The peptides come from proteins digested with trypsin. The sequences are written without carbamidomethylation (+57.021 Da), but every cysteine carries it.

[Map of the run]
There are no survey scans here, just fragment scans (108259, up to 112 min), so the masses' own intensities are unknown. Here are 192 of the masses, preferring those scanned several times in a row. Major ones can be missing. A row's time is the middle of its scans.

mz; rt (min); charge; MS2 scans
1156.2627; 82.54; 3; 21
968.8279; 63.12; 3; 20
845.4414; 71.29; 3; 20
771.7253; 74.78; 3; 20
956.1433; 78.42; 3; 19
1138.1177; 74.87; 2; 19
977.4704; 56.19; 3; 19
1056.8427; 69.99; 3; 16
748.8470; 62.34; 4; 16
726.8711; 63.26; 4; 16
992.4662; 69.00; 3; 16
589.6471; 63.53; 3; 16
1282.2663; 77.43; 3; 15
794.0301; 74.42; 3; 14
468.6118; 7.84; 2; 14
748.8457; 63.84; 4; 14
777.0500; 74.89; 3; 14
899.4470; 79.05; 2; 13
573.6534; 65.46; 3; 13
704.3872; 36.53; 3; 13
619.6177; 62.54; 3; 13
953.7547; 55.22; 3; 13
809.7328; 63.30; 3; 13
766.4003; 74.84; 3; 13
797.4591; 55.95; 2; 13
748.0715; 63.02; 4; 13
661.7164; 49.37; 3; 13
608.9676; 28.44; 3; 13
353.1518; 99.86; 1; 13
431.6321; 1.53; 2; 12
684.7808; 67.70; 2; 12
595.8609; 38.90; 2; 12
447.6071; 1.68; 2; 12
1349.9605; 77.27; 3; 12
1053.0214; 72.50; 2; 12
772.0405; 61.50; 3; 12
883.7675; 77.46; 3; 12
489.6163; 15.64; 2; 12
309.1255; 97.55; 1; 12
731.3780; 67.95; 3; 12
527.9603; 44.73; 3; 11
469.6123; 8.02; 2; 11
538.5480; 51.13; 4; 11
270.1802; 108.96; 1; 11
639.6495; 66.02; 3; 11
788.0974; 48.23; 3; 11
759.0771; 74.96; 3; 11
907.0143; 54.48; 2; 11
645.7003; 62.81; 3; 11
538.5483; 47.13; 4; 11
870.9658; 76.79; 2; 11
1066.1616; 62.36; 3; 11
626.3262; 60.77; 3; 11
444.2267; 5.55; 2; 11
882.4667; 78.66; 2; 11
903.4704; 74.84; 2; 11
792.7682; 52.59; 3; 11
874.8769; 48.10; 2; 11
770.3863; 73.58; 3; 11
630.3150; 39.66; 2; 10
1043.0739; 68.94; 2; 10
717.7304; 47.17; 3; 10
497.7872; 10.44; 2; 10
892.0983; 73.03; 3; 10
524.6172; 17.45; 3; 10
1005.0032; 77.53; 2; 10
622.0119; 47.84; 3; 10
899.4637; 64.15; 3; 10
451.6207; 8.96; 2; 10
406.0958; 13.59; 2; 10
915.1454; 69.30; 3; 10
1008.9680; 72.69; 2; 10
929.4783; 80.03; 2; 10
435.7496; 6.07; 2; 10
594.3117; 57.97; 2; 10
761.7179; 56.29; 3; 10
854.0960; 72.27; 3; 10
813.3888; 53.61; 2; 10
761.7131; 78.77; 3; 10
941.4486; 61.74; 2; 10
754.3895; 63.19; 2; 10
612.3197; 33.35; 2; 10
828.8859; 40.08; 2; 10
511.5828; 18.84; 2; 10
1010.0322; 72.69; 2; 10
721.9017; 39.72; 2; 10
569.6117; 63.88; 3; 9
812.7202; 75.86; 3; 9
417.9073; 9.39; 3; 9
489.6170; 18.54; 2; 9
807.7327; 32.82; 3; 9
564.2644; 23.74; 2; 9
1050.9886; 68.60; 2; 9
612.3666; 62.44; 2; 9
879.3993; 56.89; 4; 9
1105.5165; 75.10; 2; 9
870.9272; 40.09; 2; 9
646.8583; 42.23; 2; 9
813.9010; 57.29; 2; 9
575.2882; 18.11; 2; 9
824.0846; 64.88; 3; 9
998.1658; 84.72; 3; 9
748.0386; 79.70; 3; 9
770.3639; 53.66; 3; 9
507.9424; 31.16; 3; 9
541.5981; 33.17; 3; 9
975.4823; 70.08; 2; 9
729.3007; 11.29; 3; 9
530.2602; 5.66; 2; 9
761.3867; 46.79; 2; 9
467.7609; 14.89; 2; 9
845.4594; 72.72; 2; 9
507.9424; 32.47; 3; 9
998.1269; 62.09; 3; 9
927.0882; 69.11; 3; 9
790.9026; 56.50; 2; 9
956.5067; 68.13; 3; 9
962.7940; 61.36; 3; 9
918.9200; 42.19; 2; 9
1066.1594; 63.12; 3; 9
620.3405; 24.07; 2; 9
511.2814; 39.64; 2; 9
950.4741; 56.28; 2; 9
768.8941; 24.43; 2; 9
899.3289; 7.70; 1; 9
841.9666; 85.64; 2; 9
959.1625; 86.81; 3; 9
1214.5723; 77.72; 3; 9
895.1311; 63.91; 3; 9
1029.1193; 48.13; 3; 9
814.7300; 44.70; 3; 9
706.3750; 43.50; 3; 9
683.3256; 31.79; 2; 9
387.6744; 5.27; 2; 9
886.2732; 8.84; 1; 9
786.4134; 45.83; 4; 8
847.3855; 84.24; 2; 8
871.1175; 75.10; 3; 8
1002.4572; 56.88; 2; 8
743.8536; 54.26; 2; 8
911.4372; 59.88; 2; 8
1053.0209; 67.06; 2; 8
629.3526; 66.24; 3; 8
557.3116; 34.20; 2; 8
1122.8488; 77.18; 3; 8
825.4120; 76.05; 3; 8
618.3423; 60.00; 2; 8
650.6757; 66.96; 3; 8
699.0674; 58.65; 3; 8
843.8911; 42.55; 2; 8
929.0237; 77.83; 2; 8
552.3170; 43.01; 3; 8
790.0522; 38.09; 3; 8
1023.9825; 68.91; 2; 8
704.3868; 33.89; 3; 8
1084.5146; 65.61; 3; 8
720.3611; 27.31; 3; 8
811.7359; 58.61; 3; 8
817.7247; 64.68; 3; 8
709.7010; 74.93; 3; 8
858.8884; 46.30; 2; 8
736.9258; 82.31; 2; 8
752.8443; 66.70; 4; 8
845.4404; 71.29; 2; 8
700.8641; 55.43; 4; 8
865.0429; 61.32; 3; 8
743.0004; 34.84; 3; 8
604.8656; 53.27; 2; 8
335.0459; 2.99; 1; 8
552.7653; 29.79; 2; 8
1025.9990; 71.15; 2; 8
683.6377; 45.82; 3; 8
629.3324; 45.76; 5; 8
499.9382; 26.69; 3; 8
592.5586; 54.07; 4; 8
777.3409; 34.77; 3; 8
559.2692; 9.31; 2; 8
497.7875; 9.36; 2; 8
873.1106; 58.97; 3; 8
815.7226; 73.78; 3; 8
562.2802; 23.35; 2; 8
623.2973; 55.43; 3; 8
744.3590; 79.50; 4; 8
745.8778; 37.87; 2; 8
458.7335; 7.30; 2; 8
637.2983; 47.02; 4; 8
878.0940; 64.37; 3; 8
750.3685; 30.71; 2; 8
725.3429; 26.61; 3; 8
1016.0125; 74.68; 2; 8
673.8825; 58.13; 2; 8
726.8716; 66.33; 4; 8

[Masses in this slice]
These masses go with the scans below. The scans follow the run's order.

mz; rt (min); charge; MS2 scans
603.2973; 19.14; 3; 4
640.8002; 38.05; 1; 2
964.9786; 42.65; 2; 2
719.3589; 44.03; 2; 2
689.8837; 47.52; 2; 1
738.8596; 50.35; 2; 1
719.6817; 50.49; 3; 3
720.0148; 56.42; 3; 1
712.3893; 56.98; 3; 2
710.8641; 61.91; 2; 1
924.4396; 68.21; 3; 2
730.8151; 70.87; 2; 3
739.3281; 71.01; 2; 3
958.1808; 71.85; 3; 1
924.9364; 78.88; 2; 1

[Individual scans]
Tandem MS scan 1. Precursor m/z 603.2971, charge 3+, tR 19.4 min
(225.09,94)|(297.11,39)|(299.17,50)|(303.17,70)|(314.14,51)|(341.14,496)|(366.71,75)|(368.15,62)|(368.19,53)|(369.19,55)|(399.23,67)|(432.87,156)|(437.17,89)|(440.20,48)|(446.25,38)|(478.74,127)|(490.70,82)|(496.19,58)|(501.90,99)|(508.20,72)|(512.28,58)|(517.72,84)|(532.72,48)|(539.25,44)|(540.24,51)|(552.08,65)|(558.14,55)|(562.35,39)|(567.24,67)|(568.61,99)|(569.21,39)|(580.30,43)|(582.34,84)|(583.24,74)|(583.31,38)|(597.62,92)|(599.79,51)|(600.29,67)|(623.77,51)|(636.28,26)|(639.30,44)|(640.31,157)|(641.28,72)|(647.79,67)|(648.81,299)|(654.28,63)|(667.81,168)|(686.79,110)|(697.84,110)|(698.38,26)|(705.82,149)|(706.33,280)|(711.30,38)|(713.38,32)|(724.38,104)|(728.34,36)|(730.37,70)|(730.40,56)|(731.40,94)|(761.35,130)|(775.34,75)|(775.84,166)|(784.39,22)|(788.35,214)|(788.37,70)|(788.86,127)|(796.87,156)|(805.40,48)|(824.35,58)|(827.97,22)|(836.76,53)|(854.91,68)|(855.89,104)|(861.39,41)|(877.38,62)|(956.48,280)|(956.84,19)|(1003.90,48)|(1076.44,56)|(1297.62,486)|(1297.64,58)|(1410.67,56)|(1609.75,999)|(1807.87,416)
Suggested sequence: no peptide assigned

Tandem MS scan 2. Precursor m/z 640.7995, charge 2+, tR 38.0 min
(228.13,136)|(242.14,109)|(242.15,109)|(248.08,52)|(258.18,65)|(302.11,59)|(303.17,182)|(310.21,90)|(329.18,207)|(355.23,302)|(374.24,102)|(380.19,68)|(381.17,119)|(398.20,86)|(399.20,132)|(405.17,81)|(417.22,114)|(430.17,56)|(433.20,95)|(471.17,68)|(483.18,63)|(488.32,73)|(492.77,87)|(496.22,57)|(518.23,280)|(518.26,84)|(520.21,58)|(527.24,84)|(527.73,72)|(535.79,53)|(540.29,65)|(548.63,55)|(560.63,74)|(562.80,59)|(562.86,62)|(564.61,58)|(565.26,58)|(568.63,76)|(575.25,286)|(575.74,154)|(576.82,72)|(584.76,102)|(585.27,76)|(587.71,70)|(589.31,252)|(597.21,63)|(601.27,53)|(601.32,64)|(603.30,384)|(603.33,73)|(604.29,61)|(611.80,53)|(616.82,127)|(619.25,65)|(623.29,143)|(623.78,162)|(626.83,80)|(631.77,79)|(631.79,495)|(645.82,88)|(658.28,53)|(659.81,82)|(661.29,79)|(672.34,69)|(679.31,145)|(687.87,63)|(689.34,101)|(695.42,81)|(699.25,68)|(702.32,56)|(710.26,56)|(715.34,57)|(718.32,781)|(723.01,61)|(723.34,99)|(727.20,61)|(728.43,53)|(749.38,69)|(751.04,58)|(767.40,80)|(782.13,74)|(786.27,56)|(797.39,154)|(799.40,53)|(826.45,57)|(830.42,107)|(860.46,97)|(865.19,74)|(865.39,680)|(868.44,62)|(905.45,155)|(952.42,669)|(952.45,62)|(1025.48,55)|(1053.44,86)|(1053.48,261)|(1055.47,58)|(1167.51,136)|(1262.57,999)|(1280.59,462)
Suggested sequence: LNTSFDWNGAR
P(correct): 99%
Peak identities: 718.32 = y6 | 865.39 = y7 | 952.42 = y8 | 631.79 = p-H2O^2 | 1280.59 = p | 603.30 = y5 | 575.25 = y10-H2O^2 | 518.23 = y9-H2O^2 | 1053.48 = y9 | 329.18 = b3 | 303.17 = y3 | 575.74 = y10-NH3^2 | 228.13 = b2 | 1167.51 = y10 | 417.22 = y4 | 433.20 = y7^2 | 398.20 = b4-H2O | 527.24 = y9^2 | 661.29 = b6-NH3

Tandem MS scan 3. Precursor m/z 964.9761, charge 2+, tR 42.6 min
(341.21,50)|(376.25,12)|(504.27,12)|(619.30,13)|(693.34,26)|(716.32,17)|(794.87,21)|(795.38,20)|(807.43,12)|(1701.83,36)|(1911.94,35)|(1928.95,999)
Suggested sequence: NLIYDNGGYIISDDKTK
P(correct): 90%
Peak identities: 341.21 = b3 | 1701.83 = y15 | 693.34 = y6 | 794.87 = y14^2 | 716.32 = b6-NH3 | 619.30 = b5 | 504.27 = b4 | 376.25 = y3

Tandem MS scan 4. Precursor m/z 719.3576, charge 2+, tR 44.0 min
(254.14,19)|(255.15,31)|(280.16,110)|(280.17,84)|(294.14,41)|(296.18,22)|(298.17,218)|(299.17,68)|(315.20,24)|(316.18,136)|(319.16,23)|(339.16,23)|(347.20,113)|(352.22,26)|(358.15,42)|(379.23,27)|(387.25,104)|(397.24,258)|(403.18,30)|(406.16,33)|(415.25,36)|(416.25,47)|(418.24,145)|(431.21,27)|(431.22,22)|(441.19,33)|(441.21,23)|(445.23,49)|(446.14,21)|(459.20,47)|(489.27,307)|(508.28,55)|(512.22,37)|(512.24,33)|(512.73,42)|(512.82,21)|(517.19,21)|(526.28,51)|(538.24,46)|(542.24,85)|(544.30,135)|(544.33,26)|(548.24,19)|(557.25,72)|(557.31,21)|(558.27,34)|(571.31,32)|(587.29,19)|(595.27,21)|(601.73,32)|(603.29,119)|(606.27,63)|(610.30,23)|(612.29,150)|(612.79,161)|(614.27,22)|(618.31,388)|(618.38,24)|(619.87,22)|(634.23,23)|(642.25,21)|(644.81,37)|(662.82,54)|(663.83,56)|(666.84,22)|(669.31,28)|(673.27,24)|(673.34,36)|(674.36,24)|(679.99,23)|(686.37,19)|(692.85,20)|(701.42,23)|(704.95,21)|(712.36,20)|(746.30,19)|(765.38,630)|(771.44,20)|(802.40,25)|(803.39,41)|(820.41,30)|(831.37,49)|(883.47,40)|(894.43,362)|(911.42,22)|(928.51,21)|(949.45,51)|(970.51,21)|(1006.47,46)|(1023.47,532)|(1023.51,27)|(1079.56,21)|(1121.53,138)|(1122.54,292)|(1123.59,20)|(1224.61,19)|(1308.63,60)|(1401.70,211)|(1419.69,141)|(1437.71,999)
Suggested sequence: LTTVEEFEAATAR
P(correct): 99%
Peak identities: 1437.71 = p | 765.38 = y7 | 1023.47 = y9 | 618.31 = y6 | 894.43 = y8 | 489.27 = y5 | 1122.54 = y10 | 397.24 = b4-H2O | 298.17 = b3-H2O | 612.79 = y11^2 isotope | 612.29 = y11^2 | 418.24 = y4 | 316.18 = b3 | 544.30 = b5 | 603.29 = y11-H2O^2 | 347.20 = y3 | 662.82 = y12^2 | 949.45 = b8 | 526.28 = b5-H2O | 459.20 = int. TVEE | 512.73 = y9^2 isotope | 673.34 = b6 | 415.25 = b4 | 406.16 = int. EEF | 512.24 = y9^2 | 820.41 = b7 | 802.40 = b7-H2O

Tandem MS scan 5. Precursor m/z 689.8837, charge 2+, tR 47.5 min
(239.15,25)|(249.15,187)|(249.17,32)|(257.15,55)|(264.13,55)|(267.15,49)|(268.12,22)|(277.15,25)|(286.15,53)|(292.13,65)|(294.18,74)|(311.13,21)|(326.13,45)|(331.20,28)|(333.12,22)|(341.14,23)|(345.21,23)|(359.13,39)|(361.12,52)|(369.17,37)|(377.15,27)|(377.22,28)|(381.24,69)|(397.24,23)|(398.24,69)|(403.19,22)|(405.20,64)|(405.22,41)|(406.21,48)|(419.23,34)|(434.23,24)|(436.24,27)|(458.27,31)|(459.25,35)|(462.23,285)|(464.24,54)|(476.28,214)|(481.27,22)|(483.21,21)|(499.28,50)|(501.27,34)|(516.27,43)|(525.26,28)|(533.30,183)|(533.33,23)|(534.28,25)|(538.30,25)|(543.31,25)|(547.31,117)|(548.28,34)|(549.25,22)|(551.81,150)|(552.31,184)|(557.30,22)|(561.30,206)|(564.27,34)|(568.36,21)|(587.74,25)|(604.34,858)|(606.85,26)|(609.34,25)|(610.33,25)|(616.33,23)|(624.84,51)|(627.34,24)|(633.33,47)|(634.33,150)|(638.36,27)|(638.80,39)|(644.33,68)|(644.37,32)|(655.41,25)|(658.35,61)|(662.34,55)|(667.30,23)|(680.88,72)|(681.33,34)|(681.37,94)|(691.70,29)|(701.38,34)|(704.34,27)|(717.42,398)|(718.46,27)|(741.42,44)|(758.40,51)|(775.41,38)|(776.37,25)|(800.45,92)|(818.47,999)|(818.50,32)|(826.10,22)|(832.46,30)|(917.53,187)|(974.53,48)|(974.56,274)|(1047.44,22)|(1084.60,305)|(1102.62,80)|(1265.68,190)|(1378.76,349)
Suggested sequence: LYQGVTLGALSTR
P(correct): 99%
Peak identities: 818.47 = y8 | 604.34 = y6 | 717.42 = y7 | 1378.76 = p | 1084.60 = y11-H2O | 462.23 = b4 | 974.56 = y10 | 476.28 = y4 | 561.30 = b5 | 1265.68 = y12 | 249.15 = a2 | 917.53 = y9 | 552.31 = y11^2 isotope | 533.30 = a5 | 551.81 = y11^2 | 547.31 = y5 | 681.37 = p-NH3^2 | 800.45 = y8-H2O | 1102.62 = y11 | 680.88 = p-H2O^2 | 644.33 = b6-H2O | 292.13 = int. YQ | 662.34 = b6 | 758.40 = b7-NH3 | 624.84 = y12-NH3^2 | 633.33 = y12^2 | 405.22 = b3 | 459.25 = y4-NH3 | 458.27 = y4-H2O | 832.46 = b8 | 377.22 = a3 | 277.15 = b2

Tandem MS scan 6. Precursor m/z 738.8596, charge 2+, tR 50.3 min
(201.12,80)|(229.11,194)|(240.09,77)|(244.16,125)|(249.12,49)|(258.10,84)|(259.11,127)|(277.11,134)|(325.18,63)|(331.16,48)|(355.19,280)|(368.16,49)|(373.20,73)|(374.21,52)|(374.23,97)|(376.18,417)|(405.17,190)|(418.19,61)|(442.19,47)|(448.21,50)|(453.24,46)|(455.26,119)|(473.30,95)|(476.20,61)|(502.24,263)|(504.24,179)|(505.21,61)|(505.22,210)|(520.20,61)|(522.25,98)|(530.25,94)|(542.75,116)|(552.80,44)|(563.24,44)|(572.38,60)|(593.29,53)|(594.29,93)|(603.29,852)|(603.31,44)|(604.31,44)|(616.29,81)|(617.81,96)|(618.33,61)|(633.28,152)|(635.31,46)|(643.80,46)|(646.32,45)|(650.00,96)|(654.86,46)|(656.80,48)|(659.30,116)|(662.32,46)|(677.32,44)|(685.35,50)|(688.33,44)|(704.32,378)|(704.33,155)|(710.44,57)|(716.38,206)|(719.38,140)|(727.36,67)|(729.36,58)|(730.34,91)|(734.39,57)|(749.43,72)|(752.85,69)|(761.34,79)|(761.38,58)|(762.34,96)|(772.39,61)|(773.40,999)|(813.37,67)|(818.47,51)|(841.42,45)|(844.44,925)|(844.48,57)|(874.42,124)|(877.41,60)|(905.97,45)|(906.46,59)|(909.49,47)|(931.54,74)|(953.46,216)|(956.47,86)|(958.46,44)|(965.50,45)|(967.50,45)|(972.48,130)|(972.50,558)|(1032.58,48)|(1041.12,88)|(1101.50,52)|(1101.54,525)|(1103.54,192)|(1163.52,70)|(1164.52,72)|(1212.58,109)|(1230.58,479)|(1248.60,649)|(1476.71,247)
Suggested sequence: DLFEQAGITEEPK
P(correct): 99%
Peak identities: 773.40 = y7 | 844.44 = y8 | 603.29 = y5 | 1248.60 = y11 | 972.50 = y9 | 1101.54 = y10 | 1230.58 = y11-H2O | 376.18 = b3 | 355.19 = y3-H2O | 502.24 = y4 | 1476.71 = p | 505.22 = b4 | 716.38 = y6 | 405.17 = int. FEQ | 704.33 = b6 | 633.28 = b5 | 244.16 = y2 | 874.42 = b8 | 542.75 = y10-NH3^2 | 730.34 = p-NH3^2 | 616.29 = y11-NH3^2 | 201.12 = a2 | 761.34 = b7 | 373.20 = y3 | 958.46 = b9-NH3

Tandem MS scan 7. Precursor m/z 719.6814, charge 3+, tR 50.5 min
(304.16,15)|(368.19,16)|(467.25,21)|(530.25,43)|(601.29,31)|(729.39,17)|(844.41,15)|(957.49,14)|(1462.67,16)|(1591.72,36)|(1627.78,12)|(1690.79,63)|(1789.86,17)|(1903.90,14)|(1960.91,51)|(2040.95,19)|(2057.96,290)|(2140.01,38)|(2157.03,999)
Suggested sequence: VPGNVVENFEDIDKAPEER
P(correct): 99%
Peak identities: 2157.03 = p | 2057.96 = y18 | 1690.79 = y14 | 1960.91 = y17 | 530.25 = y4 | 1591.72 = y13 | 601.29 = y5 | 467.25 = b5 | 2040.95 = y18-NH3 | 729.39 = y6 | 1789.86 = y15 | 368.19 = b4 | 1462.67 = y12 | 844.41 = y7 | 304.16 = y2 | 957.49 = y8 | 1903.90 = y16 | 1627.78 = b15

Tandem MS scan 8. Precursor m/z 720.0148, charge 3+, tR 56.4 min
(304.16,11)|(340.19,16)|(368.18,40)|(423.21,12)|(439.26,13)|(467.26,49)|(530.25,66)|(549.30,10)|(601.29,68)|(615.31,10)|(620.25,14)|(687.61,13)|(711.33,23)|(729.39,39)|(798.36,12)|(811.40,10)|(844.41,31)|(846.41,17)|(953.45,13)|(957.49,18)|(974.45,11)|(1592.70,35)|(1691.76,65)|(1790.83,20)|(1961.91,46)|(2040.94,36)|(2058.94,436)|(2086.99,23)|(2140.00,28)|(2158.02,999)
Compared with scan 7, the neutral mass is about 1.00 Da heavier. Shared peaks include scan 7's b4, b5, y2, y4, y5, y6, y7 and y8. Moved by the same mass: scan 7's y13 to 1592.70, y14 to 1691.76, y15 to 1790.83, y17 to 1961.91, y18 to 2058.94.
Suggested sequence: VPGNVVEN(deam)FEDIDKAPEER
P(correct): 85%
Peak identities: 2158.02 = p | 2058.94 = y18 | 601.29 = y5 | 530.25 = y4 | 1691.76 = y14 | 467.26 = b5 | 1961.91 = y17 | 368.18 = b4 | 729.39 = y6 | 2040.94 = y18-H2O | 1592.70 = y13 | 844.41 = y7 | 1790.83 = y15 | 957.49 = y8 | 439.26 = a5 | 304.16 = y2 | 549.30 = b6-NH3

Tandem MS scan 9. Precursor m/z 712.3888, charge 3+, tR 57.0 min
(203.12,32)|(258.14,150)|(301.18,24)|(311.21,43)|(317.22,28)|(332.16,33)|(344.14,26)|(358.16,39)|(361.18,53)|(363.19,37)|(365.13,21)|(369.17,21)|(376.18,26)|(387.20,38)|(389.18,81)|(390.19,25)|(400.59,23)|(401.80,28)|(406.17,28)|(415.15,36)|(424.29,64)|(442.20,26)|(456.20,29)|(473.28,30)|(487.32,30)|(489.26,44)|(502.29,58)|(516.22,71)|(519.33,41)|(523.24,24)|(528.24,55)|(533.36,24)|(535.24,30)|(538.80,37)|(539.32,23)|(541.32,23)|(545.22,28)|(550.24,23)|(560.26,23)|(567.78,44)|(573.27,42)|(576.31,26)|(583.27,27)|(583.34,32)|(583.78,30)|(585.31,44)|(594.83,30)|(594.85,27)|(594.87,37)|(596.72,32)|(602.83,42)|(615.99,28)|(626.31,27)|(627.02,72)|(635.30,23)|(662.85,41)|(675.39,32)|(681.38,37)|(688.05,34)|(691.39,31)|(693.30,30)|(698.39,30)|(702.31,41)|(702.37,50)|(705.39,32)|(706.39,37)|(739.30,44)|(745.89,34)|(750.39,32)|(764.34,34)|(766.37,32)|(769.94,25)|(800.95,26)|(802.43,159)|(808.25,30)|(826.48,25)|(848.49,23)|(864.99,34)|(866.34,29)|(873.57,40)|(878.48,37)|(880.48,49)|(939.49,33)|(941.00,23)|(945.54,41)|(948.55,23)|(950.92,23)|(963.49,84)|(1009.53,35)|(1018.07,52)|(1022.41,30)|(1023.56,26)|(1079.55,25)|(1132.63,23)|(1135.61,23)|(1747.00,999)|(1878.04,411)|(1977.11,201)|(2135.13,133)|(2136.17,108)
Suggested sequence: TGVMPLVLHGGTGIPADMIKK
P(correct): 90%
Peak identities: 1747.00 = y17 | 1878.04 = y18 | 1977.11 = y19 | 802.43 = y7 | 258.14 = b3 | 389.18 = b4 | 585.31 = y12-H2O^2 | 519.33 = y4 | 662.85 = y13^2 | 706.39 = p-H2O^3 | 864.99 = y17-H2O^2 | 705.39 = y6 | 698.39 = b7 | 948.55 = b9

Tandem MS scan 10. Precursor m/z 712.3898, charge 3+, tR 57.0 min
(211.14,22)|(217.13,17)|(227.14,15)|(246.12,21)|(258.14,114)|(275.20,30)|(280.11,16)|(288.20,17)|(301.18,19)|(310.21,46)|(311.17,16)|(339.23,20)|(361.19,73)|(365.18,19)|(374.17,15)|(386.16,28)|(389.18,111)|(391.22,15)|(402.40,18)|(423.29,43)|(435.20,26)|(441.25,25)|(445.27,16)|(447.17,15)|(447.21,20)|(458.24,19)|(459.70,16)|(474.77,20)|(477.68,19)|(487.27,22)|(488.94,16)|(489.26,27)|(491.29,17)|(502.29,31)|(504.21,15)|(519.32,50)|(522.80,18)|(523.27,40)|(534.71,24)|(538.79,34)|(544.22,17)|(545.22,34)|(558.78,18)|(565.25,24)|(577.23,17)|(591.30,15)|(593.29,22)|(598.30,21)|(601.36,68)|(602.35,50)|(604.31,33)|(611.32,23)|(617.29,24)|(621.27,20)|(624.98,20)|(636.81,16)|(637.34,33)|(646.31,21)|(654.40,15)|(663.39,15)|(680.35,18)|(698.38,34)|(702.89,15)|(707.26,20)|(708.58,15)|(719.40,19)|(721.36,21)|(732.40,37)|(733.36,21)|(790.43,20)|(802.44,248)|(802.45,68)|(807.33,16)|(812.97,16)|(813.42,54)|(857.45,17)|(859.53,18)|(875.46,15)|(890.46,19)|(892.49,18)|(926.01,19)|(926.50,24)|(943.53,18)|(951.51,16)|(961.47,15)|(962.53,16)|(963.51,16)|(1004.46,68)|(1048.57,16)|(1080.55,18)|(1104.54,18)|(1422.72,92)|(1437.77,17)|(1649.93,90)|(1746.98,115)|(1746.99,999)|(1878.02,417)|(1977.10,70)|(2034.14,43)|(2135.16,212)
The same precursor as scan 9 and at about the same time. Recurring here: that scan's b3, b4, b7, y4, y7, y17, y18 and y19.
Suggested sequence: TGVMPLVLHGGTGIPADMIKK
P(correct): 90%
Peak identities: 1746.99 = y17 | 1878.02 = y18 | 2135.16 = p | 258.14 = b3 | 389.18 = b4 | 1649.93 = y16 | 361.19 = a4 | 1977.10 = y19 | 802.45 = y7 | 519.32 = y4 | 310.21 = int. PLV | 2034.14 = y20 | 698.38 = b7 | 275.20 = y2 | 441.25 = int. VMPL | 474.77 = b9^2 | 719.40 = y14^2 | 1437.77 = y14

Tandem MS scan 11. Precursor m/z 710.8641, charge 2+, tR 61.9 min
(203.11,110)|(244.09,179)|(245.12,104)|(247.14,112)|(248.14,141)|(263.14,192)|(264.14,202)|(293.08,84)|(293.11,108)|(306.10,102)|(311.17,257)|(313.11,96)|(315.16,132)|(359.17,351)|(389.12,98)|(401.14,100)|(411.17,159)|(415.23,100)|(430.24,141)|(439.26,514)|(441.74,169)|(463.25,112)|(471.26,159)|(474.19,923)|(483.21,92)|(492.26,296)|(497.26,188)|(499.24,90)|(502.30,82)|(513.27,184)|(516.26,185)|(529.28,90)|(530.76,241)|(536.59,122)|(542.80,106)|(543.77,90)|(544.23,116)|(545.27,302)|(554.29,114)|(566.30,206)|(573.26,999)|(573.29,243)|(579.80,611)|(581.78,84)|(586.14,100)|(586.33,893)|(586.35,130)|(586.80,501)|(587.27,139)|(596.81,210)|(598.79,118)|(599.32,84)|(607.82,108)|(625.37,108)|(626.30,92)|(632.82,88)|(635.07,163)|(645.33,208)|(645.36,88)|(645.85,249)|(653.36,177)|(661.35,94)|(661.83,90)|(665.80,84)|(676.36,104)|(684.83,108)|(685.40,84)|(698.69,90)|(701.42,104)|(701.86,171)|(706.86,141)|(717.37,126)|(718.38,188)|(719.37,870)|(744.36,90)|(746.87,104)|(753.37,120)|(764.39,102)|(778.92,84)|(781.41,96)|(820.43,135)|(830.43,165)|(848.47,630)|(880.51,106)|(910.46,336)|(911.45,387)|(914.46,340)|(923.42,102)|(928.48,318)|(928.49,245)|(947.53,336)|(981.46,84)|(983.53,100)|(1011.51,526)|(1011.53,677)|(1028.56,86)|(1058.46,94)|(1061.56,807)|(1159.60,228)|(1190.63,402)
Suggested sequence: MVQDVKPGGVFMI
P(correct): 99%
Peak identities: 573.26 = b5 | 474.19 = b4 | 1011.53 = b10 | 848.47 = y8 | 579.80 = b11^2 | 586.80 = y11-H2O^2 | 1190.63 = y11 | 359.17 = b3 | 947.53 = y9 | 545.27 = a5 | 645.33 = b12^2 | 566.30 = y5 | 263.14 = y2 | 497.26 = b10-H2O^2 | 701.86 = p-H2O^2 | 471.26 = int. QDVK | 983.53 = a10 | 645.36 = y12^2

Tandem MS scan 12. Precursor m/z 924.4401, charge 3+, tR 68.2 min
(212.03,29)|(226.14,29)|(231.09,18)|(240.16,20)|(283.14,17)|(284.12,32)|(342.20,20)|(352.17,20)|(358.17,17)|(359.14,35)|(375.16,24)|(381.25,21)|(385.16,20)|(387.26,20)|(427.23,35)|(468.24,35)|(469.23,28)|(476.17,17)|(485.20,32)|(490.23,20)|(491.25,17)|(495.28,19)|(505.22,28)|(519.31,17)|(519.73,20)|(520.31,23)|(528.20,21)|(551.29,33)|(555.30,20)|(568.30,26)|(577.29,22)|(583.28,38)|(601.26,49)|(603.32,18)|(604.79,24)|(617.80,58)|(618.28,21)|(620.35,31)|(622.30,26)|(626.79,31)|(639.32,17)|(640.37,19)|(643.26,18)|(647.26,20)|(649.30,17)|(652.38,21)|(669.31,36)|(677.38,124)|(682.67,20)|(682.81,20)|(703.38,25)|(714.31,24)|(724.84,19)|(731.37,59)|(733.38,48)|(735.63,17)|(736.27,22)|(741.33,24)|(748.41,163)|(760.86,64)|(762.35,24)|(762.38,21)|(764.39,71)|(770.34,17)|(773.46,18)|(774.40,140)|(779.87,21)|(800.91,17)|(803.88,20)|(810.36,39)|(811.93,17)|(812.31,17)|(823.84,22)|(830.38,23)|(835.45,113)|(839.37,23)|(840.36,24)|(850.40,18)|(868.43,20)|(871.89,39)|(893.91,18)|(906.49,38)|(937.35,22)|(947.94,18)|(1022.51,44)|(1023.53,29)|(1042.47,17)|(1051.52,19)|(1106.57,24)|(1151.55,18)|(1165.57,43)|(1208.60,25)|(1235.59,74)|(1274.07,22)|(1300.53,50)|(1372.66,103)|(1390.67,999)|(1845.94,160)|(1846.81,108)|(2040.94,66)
Suggested sequence: no reliable match

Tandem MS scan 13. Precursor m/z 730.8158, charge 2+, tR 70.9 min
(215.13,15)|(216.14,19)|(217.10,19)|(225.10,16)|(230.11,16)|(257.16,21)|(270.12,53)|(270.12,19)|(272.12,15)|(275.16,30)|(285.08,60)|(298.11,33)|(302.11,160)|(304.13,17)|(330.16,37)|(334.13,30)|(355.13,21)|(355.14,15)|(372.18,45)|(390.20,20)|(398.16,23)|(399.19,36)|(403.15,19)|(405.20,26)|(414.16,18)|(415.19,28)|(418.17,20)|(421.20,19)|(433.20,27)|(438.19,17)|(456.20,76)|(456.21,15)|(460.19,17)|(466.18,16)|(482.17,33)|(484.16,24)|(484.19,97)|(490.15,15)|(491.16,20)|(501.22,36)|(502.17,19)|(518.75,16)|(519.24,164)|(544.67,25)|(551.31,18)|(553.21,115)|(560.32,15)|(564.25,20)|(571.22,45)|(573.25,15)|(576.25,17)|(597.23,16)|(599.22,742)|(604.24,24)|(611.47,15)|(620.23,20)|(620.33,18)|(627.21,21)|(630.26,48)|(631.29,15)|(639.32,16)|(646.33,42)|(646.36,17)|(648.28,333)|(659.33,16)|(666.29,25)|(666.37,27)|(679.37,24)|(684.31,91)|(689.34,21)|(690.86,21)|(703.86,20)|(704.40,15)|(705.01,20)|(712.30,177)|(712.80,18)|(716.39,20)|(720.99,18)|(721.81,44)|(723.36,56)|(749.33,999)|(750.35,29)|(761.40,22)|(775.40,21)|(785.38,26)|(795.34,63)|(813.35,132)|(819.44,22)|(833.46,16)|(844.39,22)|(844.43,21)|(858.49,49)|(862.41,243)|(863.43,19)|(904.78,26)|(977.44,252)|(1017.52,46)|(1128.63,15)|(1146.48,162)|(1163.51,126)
Suggested sequence: (pyro)-QWWDITEEDQK
P(correct): 99%
Peak identities: 749.33 = y6 | 599.22 = b4 | 648.28 = y5 | 977.44 = y8 | 862.41 = y7 | 712.30 = b5 | 519.24 = y4 | 1146.48 = y9-NH3 | 813.35 = b6 | 1163.51 = y9 | 484.19 = b3 | 684.31 = a5 | 456.20 = a3 | 795.34 = b6-H2O | 630.26 = y5-H2O | 372.18 = y3-H2O | 721.81 = p-H2O^2 | 330.16 = int. DIT | 501.22 = y4-H2O | 298.11 = b2 | 666.29 = y10-H2O^2 | 844.39 = y7-H2O | 257.16 = y2-H2O | 390.20 = y3 | 502.17 = int. EEDQ | 270.12 = a2 | 466.18 = b3-H2O | 573.25 = y9-H2O^2

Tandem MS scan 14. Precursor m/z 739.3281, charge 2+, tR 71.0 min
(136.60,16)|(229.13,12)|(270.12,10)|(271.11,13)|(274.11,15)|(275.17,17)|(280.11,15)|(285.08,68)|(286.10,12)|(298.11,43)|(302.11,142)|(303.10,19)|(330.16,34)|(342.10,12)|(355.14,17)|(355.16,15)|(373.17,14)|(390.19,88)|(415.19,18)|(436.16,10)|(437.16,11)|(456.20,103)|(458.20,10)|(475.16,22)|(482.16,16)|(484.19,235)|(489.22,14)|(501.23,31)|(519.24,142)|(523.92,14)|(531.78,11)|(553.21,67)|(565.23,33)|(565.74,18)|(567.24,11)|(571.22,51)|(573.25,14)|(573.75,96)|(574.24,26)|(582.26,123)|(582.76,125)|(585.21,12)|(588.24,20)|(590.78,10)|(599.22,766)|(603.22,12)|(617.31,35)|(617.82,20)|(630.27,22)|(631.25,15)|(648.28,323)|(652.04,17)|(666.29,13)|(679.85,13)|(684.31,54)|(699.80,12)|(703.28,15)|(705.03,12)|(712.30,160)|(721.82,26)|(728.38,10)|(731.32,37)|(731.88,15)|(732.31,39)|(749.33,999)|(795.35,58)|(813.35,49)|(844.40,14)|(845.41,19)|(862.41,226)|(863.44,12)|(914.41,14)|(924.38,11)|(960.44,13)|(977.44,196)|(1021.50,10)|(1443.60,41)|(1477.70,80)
Against scan 13, the neutral mass is about 17.02 Da heavier. Recurring here: that scan's y3, y4, y5, y6, y7 and y8. Moved by the same mass: that scan's b3 to 501.23.
Suggested sequence: QWWDITEEDQK
P(correct): 99%
Peak identities: 749.33 = y6 | 599.22 = b4-NH3 | 648.28 = y5 | 484.19 = b3-NH3 | 862.41 = y7 | 977.44 = y8 | 712.30 = b5-NH3 | 302.11 = int. WD | 519.24 = y4 | 582.76 = y9^2 isotope | 582.26 = y9^2 | 573.75 = y9-NH3^2 | 390.19 = y3 | 813.35 = b6-NH3 | 298.11 = b2-NH3 | 732.31 = y6-NH3 | 731.32 = y6-H2O | 330.16 = int. DIT | 501.23 = b3 | 475.16 = int. TEED | 630.27 = y5-H2O | 275.17 = y2 | 631.25 = y5-NH3 | 373.17 = y3-NH3 | 573.25 = y9-H2O^2 | 844.40 = y7-H2O | 489.22 = y8^2 | 666.29 = y10-H2O^2

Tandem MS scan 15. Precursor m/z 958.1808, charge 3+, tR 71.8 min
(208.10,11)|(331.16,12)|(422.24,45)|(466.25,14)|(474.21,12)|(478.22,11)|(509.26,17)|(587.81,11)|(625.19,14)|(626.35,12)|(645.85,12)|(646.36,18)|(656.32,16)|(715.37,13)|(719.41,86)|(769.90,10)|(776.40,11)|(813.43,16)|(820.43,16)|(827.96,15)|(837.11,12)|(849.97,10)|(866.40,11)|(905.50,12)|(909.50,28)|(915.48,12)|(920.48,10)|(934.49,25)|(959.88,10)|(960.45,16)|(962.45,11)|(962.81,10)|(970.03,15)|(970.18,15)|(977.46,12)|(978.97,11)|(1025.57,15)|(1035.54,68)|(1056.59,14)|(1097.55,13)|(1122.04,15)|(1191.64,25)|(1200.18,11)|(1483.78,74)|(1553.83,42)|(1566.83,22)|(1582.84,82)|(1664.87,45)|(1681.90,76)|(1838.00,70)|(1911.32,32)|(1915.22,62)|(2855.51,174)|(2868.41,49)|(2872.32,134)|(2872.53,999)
Suggested sequence: IESGSLQDLIANKNVVGVTTNPSIFQK
P(correct): 90%
Peak identities: 2872.53 = p | 719.41 = y6 | 1582.84 = b15 | 1681.90 = b16 | 1483.78 = b14 | 1838.00 = b18 | 1035.54 = y9 | 1664.87 = b16-NH3 | 422.24 = y3 | 934.49 = y8 | 1191.64 = y11 | 509.26 = y9-H2O^2 | 970.03 = b19^2 | 715.37 = b7 | 645.85 = y12^2 | 587.81 = y11-NH3^2 | 1200.18 = y22^2

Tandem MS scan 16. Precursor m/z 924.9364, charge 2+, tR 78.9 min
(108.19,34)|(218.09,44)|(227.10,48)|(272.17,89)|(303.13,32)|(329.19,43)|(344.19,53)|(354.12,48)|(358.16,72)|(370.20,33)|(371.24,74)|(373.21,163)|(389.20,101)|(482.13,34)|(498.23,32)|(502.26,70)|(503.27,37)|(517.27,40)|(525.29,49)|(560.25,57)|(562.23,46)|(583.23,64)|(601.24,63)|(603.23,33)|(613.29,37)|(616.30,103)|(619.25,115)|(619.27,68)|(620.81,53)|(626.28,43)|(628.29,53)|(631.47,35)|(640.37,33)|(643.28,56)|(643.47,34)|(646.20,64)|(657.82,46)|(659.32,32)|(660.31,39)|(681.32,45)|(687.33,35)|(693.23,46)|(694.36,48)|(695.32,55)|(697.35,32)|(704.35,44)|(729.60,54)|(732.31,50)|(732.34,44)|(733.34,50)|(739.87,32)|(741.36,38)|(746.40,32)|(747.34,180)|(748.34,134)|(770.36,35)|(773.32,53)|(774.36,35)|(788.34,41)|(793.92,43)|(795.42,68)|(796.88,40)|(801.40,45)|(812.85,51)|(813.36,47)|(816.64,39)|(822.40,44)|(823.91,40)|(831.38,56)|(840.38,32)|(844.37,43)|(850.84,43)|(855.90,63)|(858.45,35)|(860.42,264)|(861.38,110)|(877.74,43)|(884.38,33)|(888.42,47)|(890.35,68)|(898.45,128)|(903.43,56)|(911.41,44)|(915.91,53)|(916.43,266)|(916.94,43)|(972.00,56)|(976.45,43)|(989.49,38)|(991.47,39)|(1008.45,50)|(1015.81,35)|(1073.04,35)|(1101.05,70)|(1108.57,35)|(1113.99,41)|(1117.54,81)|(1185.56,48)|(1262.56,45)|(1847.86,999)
Suggested sequence: SDVTDTLEQLMNETPR
P(correct): 99%
Peak identities: 916.43 = p-NH3^2 | 860.42 = y7 | 747.34 = y6 | 373.21 = y3 | 619.25 = b6 | 861.38 = b8 | 616.30 = y5 | 272.17 = y2 | 1117.54 = y9 | 502.26 = y4 | 601.24 = b6-H2O | 915.91 = p-H2O^2 | 657.82 = y11-NH3^2 | 732.34 = b7 | 823.91 = y14^2 | 774.36 = y13^2

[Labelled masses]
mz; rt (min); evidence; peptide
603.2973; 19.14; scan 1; unassigned
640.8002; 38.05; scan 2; LNTSFDWNGAR
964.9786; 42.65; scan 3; NLIYDNGGYIISDDKTK
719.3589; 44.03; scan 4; LTTVEEFEAATAR
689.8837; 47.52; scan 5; LYQGVTLGALSTR
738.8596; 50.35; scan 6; DLFEQAGITEEPK
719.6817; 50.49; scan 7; VPGNVVENFEDIDKAPEER
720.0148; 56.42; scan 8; VPGNVVEN(deam)FEDIDKAPEER
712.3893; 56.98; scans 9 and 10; TGVMPLVLHGGTGIPADMIKK
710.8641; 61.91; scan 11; MVQDVKPGGVFMI
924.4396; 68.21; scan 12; unassigned
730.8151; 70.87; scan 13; (pyro)-QWWDITEEDQK
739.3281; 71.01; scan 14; QWWDITEEDQK
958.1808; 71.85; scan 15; IESGSLQDLIANKNVVGVTTNPSIFQK
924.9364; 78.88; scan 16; SDVTDTLEQLMNETPR